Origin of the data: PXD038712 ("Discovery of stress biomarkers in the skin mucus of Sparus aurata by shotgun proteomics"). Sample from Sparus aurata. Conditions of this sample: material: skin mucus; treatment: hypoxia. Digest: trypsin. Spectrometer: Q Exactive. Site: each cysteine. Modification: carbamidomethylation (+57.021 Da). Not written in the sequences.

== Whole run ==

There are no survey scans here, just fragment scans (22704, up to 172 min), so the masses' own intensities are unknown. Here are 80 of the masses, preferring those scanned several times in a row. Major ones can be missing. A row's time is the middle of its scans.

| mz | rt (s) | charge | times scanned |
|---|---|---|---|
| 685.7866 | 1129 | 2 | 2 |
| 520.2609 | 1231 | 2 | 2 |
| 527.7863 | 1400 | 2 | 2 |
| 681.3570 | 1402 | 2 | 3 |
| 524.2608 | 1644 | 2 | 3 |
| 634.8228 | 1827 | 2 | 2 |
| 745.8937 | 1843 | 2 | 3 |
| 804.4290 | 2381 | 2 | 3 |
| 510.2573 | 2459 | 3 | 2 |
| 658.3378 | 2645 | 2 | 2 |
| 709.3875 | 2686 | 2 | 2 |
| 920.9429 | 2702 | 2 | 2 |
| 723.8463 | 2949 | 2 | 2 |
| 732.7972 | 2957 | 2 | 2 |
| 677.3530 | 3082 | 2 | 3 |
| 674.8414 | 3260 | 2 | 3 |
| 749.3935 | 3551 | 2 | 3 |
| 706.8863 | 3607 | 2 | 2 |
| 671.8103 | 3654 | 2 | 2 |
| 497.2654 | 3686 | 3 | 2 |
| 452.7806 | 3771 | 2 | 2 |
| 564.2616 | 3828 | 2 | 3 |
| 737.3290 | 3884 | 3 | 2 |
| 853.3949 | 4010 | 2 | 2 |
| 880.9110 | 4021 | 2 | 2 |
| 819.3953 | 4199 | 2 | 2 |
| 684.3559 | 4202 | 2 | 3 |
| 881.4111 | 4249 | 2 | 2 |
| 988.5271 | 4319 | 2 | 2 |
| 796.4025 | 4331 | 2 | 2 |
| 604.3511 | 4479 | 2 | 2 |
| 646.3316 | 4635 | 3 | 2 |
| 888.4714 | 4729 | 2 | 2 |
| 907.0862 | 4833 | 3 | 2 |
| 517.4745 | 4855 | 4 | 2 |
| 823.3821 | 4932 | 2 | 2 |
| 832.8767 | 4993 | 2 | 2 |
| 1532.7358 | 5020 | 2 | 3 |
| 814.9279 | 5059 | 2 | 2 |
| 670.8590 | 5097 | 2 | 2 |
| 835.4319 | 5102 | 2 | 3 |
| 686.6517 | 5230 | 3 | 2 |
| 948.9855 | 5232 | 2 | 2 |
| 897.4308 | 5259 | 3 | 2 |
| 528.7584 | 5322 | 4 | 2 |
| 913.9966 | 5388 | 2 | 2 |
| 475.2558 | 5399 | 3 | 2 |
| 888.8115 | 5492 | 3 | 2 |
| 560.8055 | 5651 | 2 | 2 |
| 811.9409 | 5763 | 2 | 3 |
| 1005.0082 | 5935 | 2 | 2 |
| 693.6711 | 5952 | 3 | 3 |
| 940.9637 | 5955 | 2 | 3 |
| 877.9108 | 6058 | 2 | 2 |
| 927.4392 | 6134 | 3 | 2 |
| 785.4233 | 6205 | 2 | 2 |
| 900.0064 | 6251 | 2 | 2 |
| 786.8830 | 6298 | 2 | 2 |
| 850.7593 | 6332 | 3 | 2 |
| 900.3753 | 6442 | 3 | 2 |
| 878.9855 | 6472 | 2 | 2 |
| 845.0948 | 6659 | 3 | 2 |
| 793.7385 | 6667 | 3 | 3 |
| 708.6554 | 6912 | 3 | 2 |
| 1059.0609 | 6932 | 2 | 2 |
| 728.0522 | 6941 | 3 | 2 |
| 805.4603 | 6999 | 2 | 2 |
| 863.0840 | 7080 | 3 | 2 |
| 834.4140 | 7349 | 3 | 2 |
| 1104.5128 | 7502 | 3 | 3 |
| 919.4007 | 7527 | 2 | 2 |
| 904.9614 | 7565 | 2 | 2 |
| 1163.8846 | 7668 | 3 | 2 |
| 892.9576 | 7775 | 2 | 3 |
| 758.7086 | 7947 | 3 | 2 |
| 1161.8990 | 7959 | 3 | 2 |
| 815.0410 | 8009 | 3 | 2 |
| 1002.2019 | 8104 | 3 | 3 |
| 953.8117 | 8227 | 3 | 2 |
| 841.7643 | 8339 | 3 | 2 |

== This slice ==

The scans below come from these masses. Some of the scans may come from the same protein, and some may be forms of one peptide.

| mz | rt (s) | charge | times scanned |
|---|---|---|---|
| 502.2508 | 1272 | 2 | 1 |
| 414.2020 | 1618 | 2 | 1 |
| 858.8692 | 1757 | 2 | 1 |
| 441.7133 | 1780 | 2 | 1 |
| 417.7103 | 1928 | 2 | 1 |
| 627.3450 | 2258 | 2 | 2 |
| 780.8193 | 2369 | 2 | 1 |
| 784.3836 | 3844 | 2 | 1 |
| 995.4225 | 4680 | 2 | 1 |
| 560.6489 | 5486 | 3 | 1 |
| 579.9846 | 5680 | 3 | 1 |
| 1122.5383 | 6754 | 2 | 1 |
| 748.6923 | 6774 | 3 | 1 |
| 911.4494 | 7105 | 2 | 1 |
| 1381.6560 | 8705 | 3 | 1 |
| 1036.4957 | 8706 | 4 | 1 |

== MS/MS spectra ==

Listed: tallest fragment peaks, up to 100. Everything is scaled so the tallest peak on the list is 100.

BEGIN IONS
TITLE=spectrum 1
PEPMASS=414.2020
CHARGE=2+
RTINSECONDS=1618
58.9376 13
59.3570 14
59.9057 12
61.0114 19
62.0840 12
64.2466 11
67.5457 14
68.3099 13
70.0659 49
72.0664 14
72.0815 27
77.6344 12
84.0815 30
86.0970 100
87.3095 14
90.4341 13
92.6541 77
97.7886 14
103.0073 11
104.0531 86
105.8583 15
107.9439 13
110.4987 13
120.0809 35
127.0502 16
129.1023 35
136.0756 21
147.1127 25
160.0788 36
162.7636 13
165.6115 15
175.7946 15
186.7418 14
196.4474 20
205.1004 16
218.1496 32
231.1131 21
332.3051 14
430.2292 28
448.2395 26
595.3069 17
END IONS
Peak annotations: 147.1127 [y1+]; 218.1496 [y2+]; 448.2395 [y4+]; 595.3069 [y5+]; 129.1023 [y1-H2O+]; 430.2292 [y4-H2O+]; 205.1004 [a2+]; 84.0815 [immonium K-NH3]; 104.0531 [immonium M]; 120.0809 [immonium F]
Suggested sequence: MTFTEAK (prob. 0.90)
Protein: Desmoplakin b (LOC115591463, A0A671W225)

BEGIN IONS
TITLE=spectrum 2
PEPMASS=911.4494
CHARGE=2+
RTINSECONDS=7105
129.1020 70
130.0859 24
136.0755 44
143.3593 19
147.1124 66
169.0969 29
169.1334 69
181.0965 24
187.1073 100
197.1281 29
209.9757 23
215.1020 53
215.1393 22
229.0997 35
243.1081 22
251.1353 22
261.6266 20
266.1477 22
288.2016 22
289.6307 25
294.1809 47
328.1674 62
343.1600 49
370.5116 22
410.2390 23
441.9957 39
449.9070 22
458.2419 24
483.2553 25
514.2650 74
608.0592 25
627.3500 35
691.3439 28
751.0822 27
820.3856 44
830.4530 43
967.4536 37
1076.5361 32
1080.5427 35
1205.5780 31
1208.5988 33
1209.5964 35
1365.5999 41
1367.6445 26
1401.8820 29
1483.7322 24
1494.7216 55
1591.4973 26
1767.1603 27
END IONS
Peak annotations: 147.1124 [y1+]; 691.3439 [y6+]; 820.3856 [y7+]; 967.4536 [y8+]; 1080.5427 [y9+]; 1208.5988 [y10+]; 1494.7216 [y13+]; 229.0997 [b2+]; 328.1674 [b3+]; 129.1020 [y1-H2O+]; 130.0859 [y1-NH3+]; 483.2553 [internal-PVSAQ]; 1209.5964 [y10+ M+1]
Suggested sequence: MPVSAQQLFECGVLDK (prob. 0.99)
Protein: Desmoplakin b (LOC115591463, A0A671W225)

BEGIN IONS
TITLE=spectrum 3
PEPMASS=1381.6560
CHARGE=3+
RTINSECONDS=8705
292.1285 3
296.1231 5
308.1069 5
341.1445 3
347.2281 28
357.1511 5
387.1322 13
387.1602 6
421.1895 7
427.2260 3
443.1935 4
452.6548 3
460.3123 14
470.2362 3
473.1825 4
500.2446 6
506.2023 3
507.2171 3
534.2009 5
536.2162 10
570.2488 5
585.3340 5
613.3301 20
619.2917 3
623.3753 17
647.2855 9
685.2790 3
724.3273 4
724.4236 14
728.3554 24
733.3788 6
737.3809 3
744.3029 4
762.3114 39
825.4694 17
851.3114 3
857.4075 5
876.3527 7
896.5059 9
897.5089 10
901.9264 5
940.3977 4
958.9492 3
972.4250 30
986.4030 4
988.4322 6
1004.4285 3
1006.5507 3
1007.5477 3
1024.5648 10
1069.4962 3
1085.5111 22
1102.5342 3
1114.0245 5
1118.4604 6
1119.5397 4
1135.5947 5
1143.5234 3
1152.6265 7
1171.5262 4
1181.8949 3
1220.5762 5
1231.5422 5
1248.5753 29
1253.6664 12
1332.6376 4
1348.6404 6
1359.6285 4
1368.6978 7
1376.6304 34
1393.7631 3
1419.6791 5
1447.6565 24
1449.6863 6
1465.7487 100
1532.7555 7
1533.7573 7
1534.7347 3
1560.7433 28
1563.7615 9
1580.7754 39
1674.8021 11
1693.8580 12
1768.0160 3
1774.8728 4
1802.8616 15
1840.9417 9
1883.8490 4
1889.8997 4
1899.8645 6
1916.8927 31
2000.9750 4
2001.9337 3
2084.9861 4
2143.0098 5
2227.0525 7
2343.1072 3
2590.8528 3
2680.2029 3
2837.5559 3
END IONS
Peak annotations: 347.2281 [y3+]; 460.3123 [y4+]; 623.3753 [y5+]; 724.4236 [y6+]; 825.4694 [y7+]; 896.5059 [y8+]; 1024.5648 [y9+]; 1152.6265 [y10+]; 1253.6664 [y11+]; 1368.6978 [y12+]; 1465.7487 [y13+]; 733.3788 [y13++]; 1580.7754 [y14+]; 1693.8580 [y15+]; 1840.9417 [y16+]; 2000.9750 [y17+]; 2227.0525 [y19+]; 1114.0245 [y19++]; 1348.6404 [y23++]; 387.1602 [b3+]; 500.2446 [b4+]; 613.3301 [b5+]; 728.3554 [b6+]; 857.4075 [b7+]; 972.4250 [b8+]; 1085.5111 [b9+]; 1248.5753 [b10+]; 1376.6304 [b11+]; 1447.6565 [b12+]; 724.3273 [b12++]; 1560.7433 [b13+]; 1674.8021 [b14+]; 1802.8616 [b15+]; 901.9264 [b15++]; 1916.8927 [b16+]; 958.9492 [b16++]; 2143.0098 [b18+]; 1006.5507 [y9-H2O+]; 1007.5477 [y9-NH3+]; 1135.5947 [y10-NH3+]; 1563.7615 [y14-NH3+]; 1231.5422 [b10-NH3+]; 1899.8645 [b16-NH3+]; 585.3340 [a5+]; 1220.5762 [a10+]; 1419.6791 [a12+]; 1532.7555 [a13+]; 292.1285 [internal-YQ]; 308.1069 [internal-CF]; 341.1445 [internal-NPE]; 357.1511 [internal-NQN]; 387.1322 [internal-PEC]; 421.1895 [internal-CFL]; 427.2260 [internal-QALN]; 470.2362 [internal-LNQN]; 534.2009 [internal-PECF]; 536.2162 [internal-CFLD]; 570.2488 [internal-PDTQQ]; 647.2855 [internal-PECFL]; 762.3114 [internal-PECFLD]; 897.5089 [y8+ M+1]; 1533.7573 [a13+ M+1]
Suggested sequence: DRDLIDEDLYQALNQNPECFLDPDTQQATTYISLK (prob. 0.99)
Protein: Desmoplakin b (LOC115591463, A0A671W225)

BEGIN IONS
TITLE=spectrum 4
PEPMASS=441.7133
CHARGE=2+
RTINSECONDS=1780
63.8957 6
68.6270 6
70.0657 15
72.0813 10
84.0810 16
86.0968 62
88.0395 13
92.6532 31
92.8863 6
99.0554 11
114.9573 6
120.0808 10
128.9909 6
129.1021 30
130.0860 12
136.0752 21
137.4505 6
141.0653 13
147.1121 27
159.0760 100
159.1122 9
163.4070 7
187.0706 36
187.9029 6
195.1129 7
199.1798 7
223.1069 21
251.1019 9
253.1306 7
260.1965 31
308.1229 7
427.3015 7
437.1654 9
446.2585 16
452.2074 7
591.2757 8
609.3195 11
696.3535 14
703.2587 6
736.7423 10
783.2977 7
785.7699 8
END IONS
Peak annotations: 147.1121 [y1+]; 260.1965 [y2+]; 446.2585 [y4+]; 609.3195 [y5+]; 696.3535 [y6+]; 187.0706 [b2+]; 437.1654 [b4+]; 129.1021 [y1-H2O+]; 130.0860 [y1-NH3+]; 88.0395 [a1+]; 159.0760 [a2+]; 223.1069 [internal-SY-CO]; 251.1019 [internal-SY]; 308.1229 [internal-SYG]; 84.0810 [immonium K-NH3]; 86.0968 [immonium L/I]; 136.0752 [immonium Y]
Suggested sequence: DASYGELK (prob. 0.99)
Protein: Desmoplakin b (LOC115591463, A0A671W225)

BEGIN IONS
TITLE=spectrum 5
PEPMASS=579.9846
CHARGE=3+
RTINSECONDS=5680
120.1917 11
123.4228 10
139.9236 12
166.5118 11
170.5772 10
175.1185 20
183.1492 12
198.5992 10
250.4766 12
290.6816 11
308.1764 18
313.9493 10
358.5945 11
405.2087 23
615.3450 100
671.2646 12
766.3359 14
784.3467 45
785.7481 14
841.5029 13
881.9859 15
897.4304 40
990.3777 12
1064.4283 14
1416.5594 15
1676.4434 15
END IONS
Peak annotations: 175.1185 [y1+]; 405.2087 [y3+]; 615.3450 [y5+]; 308.1764 [y5++]; 671.2646 [b6+]; 784.3467 [b7+]; 897.4304 [b8+]; 766.3359 [b7-H2O+]
Suggested sequence: TESHTDLILLPITER (prob. 0.90)
Protein: Desmoplakin b (LOC115591463, A0A671W225)

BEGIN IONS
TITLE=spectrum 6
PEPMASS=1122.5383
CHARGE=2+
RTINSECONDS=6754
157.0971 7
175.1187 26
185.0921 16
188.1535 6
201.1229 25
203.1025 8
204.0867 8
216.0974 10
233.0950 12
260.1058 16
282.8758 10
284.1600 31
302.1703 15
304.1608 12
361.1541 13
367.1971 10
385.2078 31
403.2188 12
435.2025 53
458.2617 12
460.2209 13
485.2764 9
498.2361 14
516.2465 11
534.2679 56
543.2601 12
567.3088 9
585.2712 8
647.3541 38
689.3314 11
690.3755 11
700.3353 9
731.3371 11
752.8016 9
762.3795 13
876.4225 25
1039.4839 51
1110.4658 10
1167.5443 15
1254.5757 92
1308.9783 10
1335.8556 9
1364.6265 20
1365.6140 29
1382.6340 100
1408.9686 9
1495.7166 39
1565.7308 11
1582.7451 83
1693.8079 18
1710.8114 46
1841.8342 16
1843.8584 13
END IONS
Peak annotations: 175.1187 [y1+]; 304.1608 [y2+]; 435.2025 [y3+]; 647.3541 [y5+]; 762.3795 [y6+]; 876.4225 [y7+]; 1039.4839 [y8+]; 1167.5443 [y9+]; 1254.5757 [y10+]; 1382.6340 [y11+]; 1495.7166 [y12+]; 1582.7451 [y13+]; 1841.8342 [y15+]; 203.1025 [b2+]; 302.1703 [b3+]; 403.2188 [b4+]; 1710.8114 [b15+]; 1364.6265 [y11-H2O+]; 1365.6140 [y11-NH3+]; 1565.7308 [y13-NH3+]; 185.0921 [b2-H2O+]; 284.1600 [b3-H2O+]; 385.2078 [b4-H2O+]; 516.2465 [b5-H2O+]; 731.3371 [b7-H2O+]; 201.1229 [internal-TV]; 216.0974 [internal-QS]; 233.0950 [internal-TM]; 260.1058 [internal-MQ]; 361.1541 [internal-TMQ]; 460.2209 [internal-VTMQ]
Suggested sequence: TTVTMQSIQSQYNDIVMER (prob. 0.99)
Protein: Desmoplakin b (LOC115591463, A0A671W225)

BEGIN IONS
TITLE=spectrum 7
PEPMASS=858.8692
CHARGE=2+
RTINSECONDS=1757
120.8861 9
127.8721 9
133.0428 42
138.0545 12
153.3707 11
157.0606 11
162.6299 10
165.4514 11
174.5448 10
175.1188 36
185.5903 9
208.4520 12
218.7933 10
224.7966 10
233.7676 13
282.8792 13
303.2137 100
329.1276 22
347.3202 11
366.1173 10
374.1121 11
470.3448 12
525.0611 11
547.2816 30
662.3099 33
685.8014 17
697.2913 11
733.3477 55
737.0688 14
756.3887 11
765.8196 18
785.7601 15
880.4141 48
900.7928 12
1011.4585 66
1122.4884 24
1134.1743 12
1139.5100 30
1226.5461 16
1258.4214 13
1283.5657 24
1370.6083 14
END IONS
Peak annotations: 175.1188 [y1+]; 303.2137 [y2+]; 547.2816 [y4+]; 662.3099 [y5+]; 733.3477 [y6+]; 880.4141 [y7+]; 1011.4585 [y8+]; 1139.5100 [y9+]; 1226.5461 [y10+]; 1283.5657 [y11+]; 1370.6083 [y12+]; 685.8014 [y12++]; 765.8196 [y13++]; 1122.4884 [y9-NH3+]; 329.1276 [b3-H2O+]; 133.0428 [immonium C(cam)]
Suggested sequence: VSCSGSQMFADEDKR (prob. 0.99)
Protein: Desmoplakin b (LOC115591463, A0A671W225)

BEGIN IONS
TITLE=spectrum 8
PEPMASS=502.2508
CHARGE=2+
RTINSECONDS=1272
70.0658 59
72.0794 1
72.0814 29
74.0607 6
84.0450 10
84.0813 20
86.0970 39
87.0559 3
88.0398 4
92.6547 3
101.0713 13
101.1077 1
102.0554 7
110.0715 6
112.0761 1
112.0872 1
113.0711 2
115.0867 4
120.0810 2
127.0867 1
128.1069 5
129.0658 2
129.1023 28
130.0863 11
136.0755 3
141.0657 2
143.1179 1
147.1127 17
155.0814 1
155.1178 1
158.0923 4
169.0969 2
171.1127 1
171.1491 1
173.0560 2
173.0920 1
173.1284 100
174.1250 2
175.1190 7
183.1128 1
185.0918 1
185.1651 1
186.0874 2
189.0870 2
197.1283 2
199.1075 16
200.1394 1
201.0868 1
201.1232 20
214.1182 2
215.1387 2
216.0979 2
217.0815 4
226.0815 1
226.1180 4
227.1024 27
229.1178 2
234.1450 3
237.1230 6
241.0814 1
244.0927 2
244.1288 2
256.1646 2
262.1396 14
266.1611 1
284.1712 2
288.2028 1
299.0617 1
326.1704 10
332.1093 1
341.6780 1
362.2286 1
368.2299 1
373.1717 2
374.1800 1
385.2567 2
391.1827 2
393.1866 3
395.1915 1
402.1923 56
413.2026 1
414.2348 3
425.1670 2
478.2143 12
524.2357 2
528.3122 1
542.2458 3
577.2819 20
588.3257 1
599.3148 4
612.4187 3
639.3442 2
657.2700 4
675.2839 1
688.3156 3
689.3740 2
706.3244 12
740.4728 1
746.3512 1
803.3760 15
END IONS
Peak annotations: 147.1127 [y1+]; 262.1396 [y2+]; 391.1827 [y3+]; 478.2143 [y4+]; 577.2819 [y5+]; 706.3244 [y6+]; 803.3760 [y7+]; 402.1923 [y7++]; 201.1232 [b2+]; 129.1023 [y1-H2O+]; 130.0863 [y1-NH3+]; 244.1288 [y2-H2O+]; 373.1717 [y3-H2O+]; 688.3156 [y6-H2O+]; 393.1866 [y7-H2O++]; 183.1128 [b2-H2O+]; 74.0607 [a1+]; 173.1284 [a2+]; 189.0870 [internal-SE-CO]; 197.1283 [internal-VP]; 199.1075 [internal-PE-CO]; 217.0815 [internal-SE]; 227.1024 [internal-PE]; 229.1178 [internal-EV]; 326.1704 [internal-VPE]; 332.1093 [internal-SED]; 413.2026 [internal-PEVS]; 542.2458 [internal-PEVSE]; 657.2700 [internal-PEVSED]; 70.0658 [immonium P]; 72.0814 [immonium V]; 84.0450 [immonium E-H2O]; 84.0813 [immonium K-NH3]; 88.0398 [immonium D]; 101.1077 [immonium K]; 102.0554 [immonium E]
Suggested sequence: TVPEVSEDK (prob. 0.99)
Protein: Desmoplakin b (LOC115591463, A0A671W225)

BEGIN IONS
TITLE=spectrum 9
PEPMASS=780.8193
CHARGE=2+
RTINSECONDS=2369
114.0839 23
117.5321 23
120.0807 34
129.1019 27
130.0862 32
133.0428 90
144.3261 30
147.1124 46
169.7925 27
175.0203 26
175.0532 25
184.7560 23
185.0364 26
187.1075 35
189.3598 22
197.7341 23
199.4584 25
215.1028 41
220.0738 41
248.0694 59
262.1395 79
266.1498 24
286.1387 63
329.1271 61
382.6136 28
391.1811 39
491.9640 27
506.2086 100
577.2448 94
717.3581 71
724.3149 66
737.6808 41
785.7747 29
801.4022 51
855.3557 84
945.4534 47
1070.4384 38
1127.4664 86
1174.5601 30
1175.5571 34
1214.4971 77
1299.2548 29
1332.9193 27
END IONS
Against scan 7, the neutral mass is about 156.10 Da lighter. Moved by the same mass: that scan's y2+ to 147.1124 (y1+ here), y4+ to 391.1811 (y3+ here), y5+ to 506.2086 (y4+ here), y6+ to 577.2448 (y5+ here), y7+ to 724.3149 (y6+ here).
Peak annotations: 147.1124 [y1+]; 262.1395 [y2+]; 391.1811 [y3+]; 506.2086 [y4+]; 577.2448 [y5+]; 724.3149 [y6+]; 855.3557 [y7+]; 1070.4384 [y9+]; 1127.4664 [y10+]; 1214.4971 [y11+]; 187.1075 [b2+]; 129.1019 [y1-H2O+]; 130.0862 [y1-NH3+]; 329.1271 [b3-H2O+]; 220.0738 [internal-SC-CO]; 248.0694 [internal-SC]; 120.0807 [immonium F]; 133.0428 [immonium C(cam)]
Suggested sequence: VSCSGSQMFADEDK (prob. 0.99)
Protein: Desmoplakin b (LOC115591463, A0A671W225)
Another precursor seems to contribute: VDAVTQGSPACGAGLR, 2+, precursor 779.89. Ions: 215.1028 [b2+]; 286.1387 [b3+]; 801.4022 [y8+]; 945.4534 [y10+]; 1174.5601 [y12+]

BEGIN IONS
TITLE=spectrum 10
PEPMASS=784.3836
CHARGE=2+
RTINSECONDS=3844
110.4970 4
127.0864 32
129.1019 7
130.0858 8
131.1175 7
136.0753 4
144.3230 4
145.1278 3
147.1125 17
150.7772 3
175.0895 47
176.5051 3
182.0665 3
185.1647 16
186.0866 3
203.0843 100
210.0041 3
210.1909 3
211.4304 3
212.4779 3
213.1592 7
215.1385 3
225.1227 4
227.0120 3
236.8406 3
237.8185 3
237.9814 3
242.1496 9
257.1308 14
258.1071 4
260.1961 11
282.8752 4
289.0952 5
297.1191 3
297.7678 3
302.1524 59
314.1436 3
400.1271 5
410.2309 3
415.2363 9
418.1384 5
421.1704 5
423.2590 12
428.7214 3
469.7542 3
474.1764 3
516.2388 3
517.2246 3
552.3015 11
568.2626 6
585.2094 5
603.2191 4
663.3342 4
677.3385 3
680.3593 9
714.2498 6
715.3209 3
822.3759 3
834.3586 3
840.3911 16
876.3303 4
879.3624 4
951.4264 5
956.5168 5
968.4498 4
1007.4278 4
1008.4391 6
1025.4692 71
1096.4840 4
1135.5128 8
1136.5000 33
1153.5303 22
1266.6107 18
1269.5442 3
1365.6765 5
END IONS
Peak annotations: 147.1125 [y1+]; 260.1961 [y2+]; 423.2590 [y3+]; 552.3015 [y4+]; 680.3593 [y5+]; 840.3911 [y6+]; 968.4498 [y7+]; 1025.4692 [y8+]; 1153.5303 [y9+]; 1266.6107 [y10+]; 1365.6765 [y11+]; 203.0843 [b2+]; 302.1524 [b3+]; 415.2363 [b4+]; 129.1019 [y1-H2O+]; 130.0858 [y1-NH3+]; 663.3342 [y5-NH3+]; 822.3759 [y6-H2O+]; 951.4264 [y7-NH3+]; 1008.4391 [y8-NH3+]; 1135.5128 [y9-H2O+]; 1136.5000 [y9-NH3+]; 568.2626 [y9-H2O++]; 175.0895 [a2+]; 185.1647 [internal-VL-CO]; 186.0866 [internal-QG]; 213.1592 [internal-VL]; 242.1496 [internal-LQ]; 258.1071 [internal-QE]; 289.0952 [internal-QC]; 314.1436 [internal-QGQ]; 400.1271 [internal-CQE-H2O]; 418.1384 [internal-CQE]; 421.1704 [internal-QEY]; 474.1764 [internal-QGQC]; 136.0753 [immonium Y]
Suggested sequence: AMVLQGQCQEYLK (prob. 0.99)
Protein: Desmoplakin b (LOC115591463, A0A671W225)

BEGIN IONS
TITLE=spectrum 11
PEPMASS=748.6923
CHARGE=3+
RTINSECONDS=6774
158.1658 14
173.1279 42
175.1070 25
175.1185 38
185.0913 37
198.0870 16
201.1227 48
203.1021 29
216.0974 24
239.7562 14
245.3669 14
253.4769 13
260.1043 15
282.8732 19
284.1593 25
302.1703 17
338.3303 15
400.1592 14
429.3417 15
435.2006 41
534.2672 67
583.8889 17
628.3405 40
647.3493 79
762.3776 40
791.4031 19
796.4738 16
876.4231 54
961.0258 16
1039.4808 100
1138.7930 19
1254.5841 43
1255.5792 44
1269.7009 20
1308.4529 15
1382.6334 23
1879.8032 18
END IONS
The same neutral mass as scan 6, in a different charge state and at about the same time. Recurring here: scan 6's y1+, y3+, y5+, y6+, y7+, y8+, y10+ and y11+.
Peak annotations: 175.1185 [y1+]; 435.2006 [y3+]; 647.3493 [y5+]; 762.3776 [y6+]; 876.4231 [y7+]; 1039.4808 [y8+]; 1254.5841 [y10+]; 1382.6334 [y11+]; 203.1021 [b2+]; 302.1703 [b3+]; 185.0913 [b2-H2O+]; 284.1593 [b3-H2O+]; 175.1070 [a2+]; 173.1279 [internal-TV-CO]; 198.0870 [internal-QS-H2O]; 201.1227 [internal-TV]; 216.0974 [internal-QS]; 260.1043 [internal-MQ]; 1255.5792 [y10+ M+1]
Suggested sequence: TTVTMQSIQSQYNDIVMER (prob. 0.99)
Protein: Desmoplakin b (LOC115591463, A0A671W225)

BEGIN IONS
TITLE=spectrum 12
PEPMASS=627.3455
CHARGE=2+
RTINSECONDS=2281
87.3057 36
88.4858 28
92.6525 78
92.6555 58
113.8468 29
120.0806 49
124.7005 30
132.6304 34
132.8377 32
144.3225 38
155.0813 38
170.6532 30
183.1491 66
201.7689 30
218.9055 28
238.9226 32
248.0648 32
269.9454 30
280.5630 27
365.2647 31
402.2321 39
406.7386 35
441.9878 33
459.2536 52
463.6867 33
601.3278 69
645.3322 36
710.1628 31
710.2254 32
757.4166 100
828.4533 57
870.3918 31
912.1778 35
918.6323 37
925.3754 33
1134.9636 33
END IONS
Peak annotations: 402.2321 [y4+]; 459.2536 [y5+]; 601.3278 [y7+]; 757.4166 [y9+]; 828.4533 [y10+]
Suggested sequence: GTGPIAGVAAGPTGK (prob. 0.90)
Protein: Desmoplakin b (LOC115591463, A0A671W225)

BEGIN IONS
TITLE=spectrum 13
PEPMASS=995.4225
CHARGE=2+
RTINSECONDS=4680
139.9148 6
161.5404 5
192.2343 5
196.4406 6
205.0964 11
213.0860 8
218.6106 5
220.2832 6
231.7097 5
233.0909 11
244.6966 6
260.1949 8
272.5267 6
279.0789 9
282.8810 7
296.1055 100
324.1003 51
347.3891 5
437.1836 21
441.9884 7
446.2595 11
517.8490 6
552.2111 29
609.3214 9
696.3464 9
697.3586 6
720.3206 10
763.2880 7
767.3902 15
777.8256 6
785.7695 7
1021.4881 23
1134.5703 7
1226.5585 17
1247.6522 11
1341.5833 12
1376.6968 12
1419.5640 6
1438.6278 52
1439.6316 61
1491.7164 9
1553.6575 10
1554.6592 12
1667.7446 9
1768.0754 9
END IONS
Compared with scan 4, the neutral mass is about 1107.42 Da heavier. The peaks in common include scan 4's y2+, y4+ and y5+.
Peak annotations: 260.1949 [y2+]; 446.2595 [y4+]; 609.3214 [y5+]; 767.3902 [y7+]; 1226.5585 [y11+]; 1341.5833 [y12+]; 1438.6278 [y13+]; 1553.6575 [y14+]; 324.1003 [b2+]; 437.1836 [b3+]; 552.2111 [b4+]; 296.1055 [a2+]; 213.0860 [internal-DP]; 1439.6316 [y13+ M+1]; 1554.6592 [y14+ M+1]
Suggested sequence: CYLDPDTENDASYGELK (prob. 0.99)
Protein: Desmoplakin b (LOC115591463, A0A671W225)

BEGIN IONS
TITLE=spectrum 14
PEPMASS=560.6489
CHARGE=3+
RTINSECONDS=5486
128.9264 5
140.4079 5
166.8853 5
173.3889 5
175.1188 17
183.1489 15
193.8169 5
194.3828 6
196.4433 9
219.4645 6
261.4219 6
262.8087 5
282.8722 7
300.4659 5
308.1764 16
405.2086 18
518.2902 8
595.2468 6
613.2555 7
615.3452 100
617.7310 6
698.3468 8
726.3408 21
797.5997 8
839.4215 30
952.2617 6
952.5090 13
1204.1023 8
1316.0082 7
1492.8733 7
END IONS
Peak annotations: 175.1188 [y1+]; 405.2086 [y3+]; 518.2902 [y4+]; 615.3452 [y5+]; 308.1764 [y5++]; 613.2555 [b6+]; 726.3408 [b7+]; 839.4215 [b8+]; 952.5090 [b9+]; 595.2468 [b6-H2O+]; 698.3468 [a7+]
Suggested sequence: TESHTGLILLPITER (prob. 0.99)
Protein: Desmoplakin b (LOC115591463, A0A671W225)

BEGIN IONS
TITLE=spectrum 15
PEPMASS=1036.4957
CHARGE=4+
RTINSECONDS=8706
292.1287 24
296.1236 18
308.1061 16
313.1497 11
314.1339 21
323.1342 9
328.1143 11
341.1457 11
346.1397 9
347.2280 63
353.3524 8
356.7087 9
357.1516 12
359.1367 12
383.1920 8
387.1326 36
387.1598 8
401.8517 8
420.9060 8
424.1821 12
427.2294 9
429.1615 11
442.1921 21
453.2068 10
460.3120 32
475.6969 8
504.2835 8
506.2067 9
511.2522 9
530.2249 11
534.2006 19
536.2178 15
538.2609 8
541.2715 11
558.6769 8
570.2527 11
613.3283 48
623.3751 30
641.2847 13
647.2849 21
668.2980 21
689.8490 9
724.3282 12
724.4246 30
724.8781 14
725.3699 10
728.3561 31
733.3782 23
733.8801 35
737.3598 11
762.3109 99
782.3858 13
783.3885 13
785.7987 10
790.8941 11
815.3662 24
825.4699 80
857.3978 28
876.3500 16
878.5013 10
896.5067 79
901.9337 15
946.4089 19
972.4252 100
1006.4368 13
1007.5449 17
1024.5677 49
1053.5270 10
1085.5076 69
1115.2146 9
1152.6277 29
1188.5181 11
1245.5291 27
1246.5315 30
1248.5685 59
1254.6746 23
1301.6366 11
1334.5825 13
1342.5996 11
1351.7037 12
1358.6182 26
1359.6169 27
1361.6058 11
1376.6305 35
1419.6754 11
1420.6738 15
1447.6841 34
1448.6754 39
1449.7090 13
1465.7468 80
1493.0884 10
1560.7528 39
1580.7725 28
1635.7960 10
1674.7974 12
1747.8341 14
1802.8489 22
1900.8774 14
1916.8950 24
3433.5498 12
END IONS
Same neutral mass as scan 3, at another charge and at about the same time. Shared peaks include that scan's y6+, y7+, y8+, y9+, y10+, y13+, y13++ and y14+.
Peak annotations: 347.2280 [y3+]; 460.3120 [y4+]; 623.3751 [y5+]; 724.4246 [y6+]; 825.4699 [y7+]; 896.5067 [y8+]; 1024.5677 [y9+]; 1152.6277 [y10+]; 1465.7468 [y13+]; 733.3782 [y13++]; 1580.7725 [y14+]; 790.8941 [y14++]; 387.1598 [b3+]; 613.3283 [b5+]; 728.3561 [b6+]; 857.3978 [b7+]; 972.4252 [b8+]; 1085.5076 [b9+]; 1248.5685 [b10+]; 1376.6305 [b11+]; 1560.7528 [b13+]; 1674.7974 [b14+]; 1802.8489 [b15+]; 901.9337 [b15++]; 1916.8950 [b16+]; 878.5013 [y8-H2O+]; 1007.5449 [y9-NH3+]; 782.3858 [y14-NH3++]; 1358.6182 [b11-H2O+]; 292.1287 [internal-YQ]; 296.1236 [internal-PDT-H2O]; 308.1061 [internal-CF]; 314.1339 [internal-PDT]; 323.1342 [internal-NPE-H2O]; 328.1143 [internal-DPD]; 341.1457 [internal-NPE]; 357.1516 [internal-NQN]; 387.1326 [internal-PEC]; 427.2294 [internal-QALN]; 429.1615 [internal-DPDT]; 442.1921 [internal-PDTQ]; 534.2006 [internal-PECF]; 536.2178 [internal-CFLD]; 570.2527 [internal-PDTQQ]; 641.2847 [internal-PDTQQA]; 647.2849 [internal-PECFL]; 762.3109 [internal-PECFLD]; 733.8801 [y13++ M+1]; 1359.6169 [b11-H2O+ M+1]
Suggested sequence: DRDLIDEDLYQALNQNPECFLDPDTQQATTYISLK (prob. 0.99)
Protein: Desmoplakin b (LOC115591463, A0A671W225)
Another precursor seems to contribute: LLEMNLMHAPQVADAILGNQMFTNYDR, 3+, precursor 1035.84. Ions: 453.2068 [y3+]; 668.2980 [y5+]; 815.3662 [y6+]; 946.4089 [y7+]; 1053.5270 [b9+]; 1245.5291 [y10+]

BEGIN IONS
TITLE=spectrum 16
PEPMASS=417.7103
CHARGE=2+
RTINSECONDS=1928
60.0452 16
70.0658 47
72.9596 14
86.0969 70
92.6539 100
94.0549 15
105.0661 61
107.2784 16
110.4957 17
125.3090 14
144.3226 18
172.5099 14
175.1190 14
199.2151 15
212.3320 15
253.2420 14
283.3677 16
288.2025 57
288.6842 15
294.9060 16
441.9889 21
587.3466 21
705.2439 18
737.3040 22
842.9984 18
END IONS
Peak annotations: 175.1190 [y1+]; 288.2025 [y2+]; 587.3466 [y5+]; 60.0452 [a1+]; 86.0969 [immonium L/I]
Suggested sequence: SCAIDLR (prob. 0.90)
Protein: Desmoplakin b (LOC115591463, A0A671W225)

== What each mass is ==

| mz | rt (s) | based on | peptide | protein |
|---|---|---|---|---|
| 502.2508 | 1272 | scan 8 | TVPEVSEDK | Desmoplakin b (A0A671W225) |
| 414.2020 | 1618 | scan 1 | MTFTEAK | Desmoplakin b (A0A671W225) |
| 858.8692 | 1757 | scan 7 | VSCSGSQMFADEDKR | Desmoplakin b (A0A671W225) |
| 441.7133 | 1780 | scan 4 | DASYGELK | Desmoplakin b (A0A671W225) |
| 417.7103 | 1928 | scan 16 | SCAIDLR | Desmoplakin b (A0A671W225) |
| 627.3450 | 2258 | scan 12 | GTGPIAGVAAGPTGK | Desmoplakin b (A0A671W225) |
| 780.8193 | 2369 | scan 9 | VSCSGSQMFADEDK | Desmoplakin b (A0A671W225) |
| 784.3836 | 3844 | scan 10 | AMVLQGQCQEYLK | Desmoplakin b (A0A671W225) |
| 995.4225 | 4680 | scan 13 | CYLDPDTENDASYGELK | Desmoplakin b (A0A671W225) |
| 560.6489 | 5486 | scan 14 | TESHTGLILLPITER | Desmoplakin b (A0A671W225) |
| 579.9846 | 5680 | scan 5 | TESHTDLILLPITER | Desmoplakin b (A0A671W225) |
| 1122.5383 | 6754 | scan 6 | TTVTMQSIQSQYNDIVMER | Desmoplakin b (A0A671W225) |
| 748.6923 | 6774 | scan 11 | TTVTMQSIQSQYNDIVMER | Desmoplakin b (A0A671W225) |
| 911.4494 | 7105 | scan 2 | MPVSAQQLFECGVLDK | Desmoplakin b (A0A671W225) |
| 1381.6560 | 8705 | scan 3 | DRDLIDEDLYQALNQNPECFLDPDTQQATTYISLK | Desmoplakin b (A0A671W225) |
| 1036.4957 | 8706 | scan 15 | DRDLIDEDLYQALNQNPECFLDPDTQQATTYISLK | Desmoplakin b (A0A671W225) |

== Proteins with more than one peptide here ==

- Scans 1, 2, 3, 4, 5, 6, 7, 8, 9, 10, 11, 12, 13, 14, 15 and 16: 14 peptides of Desmoplakin b (LOC115591463, A0A671W225). These scans cover residues 112-124, 153-159, 618-632, 1290-1308, 1519-1525, 2153-2160, 2233-2247, 2894-2908, 3116-3132, 3191-3199, 3380-3394, 3407-3422 and 3827-3861 of its 4676 residues.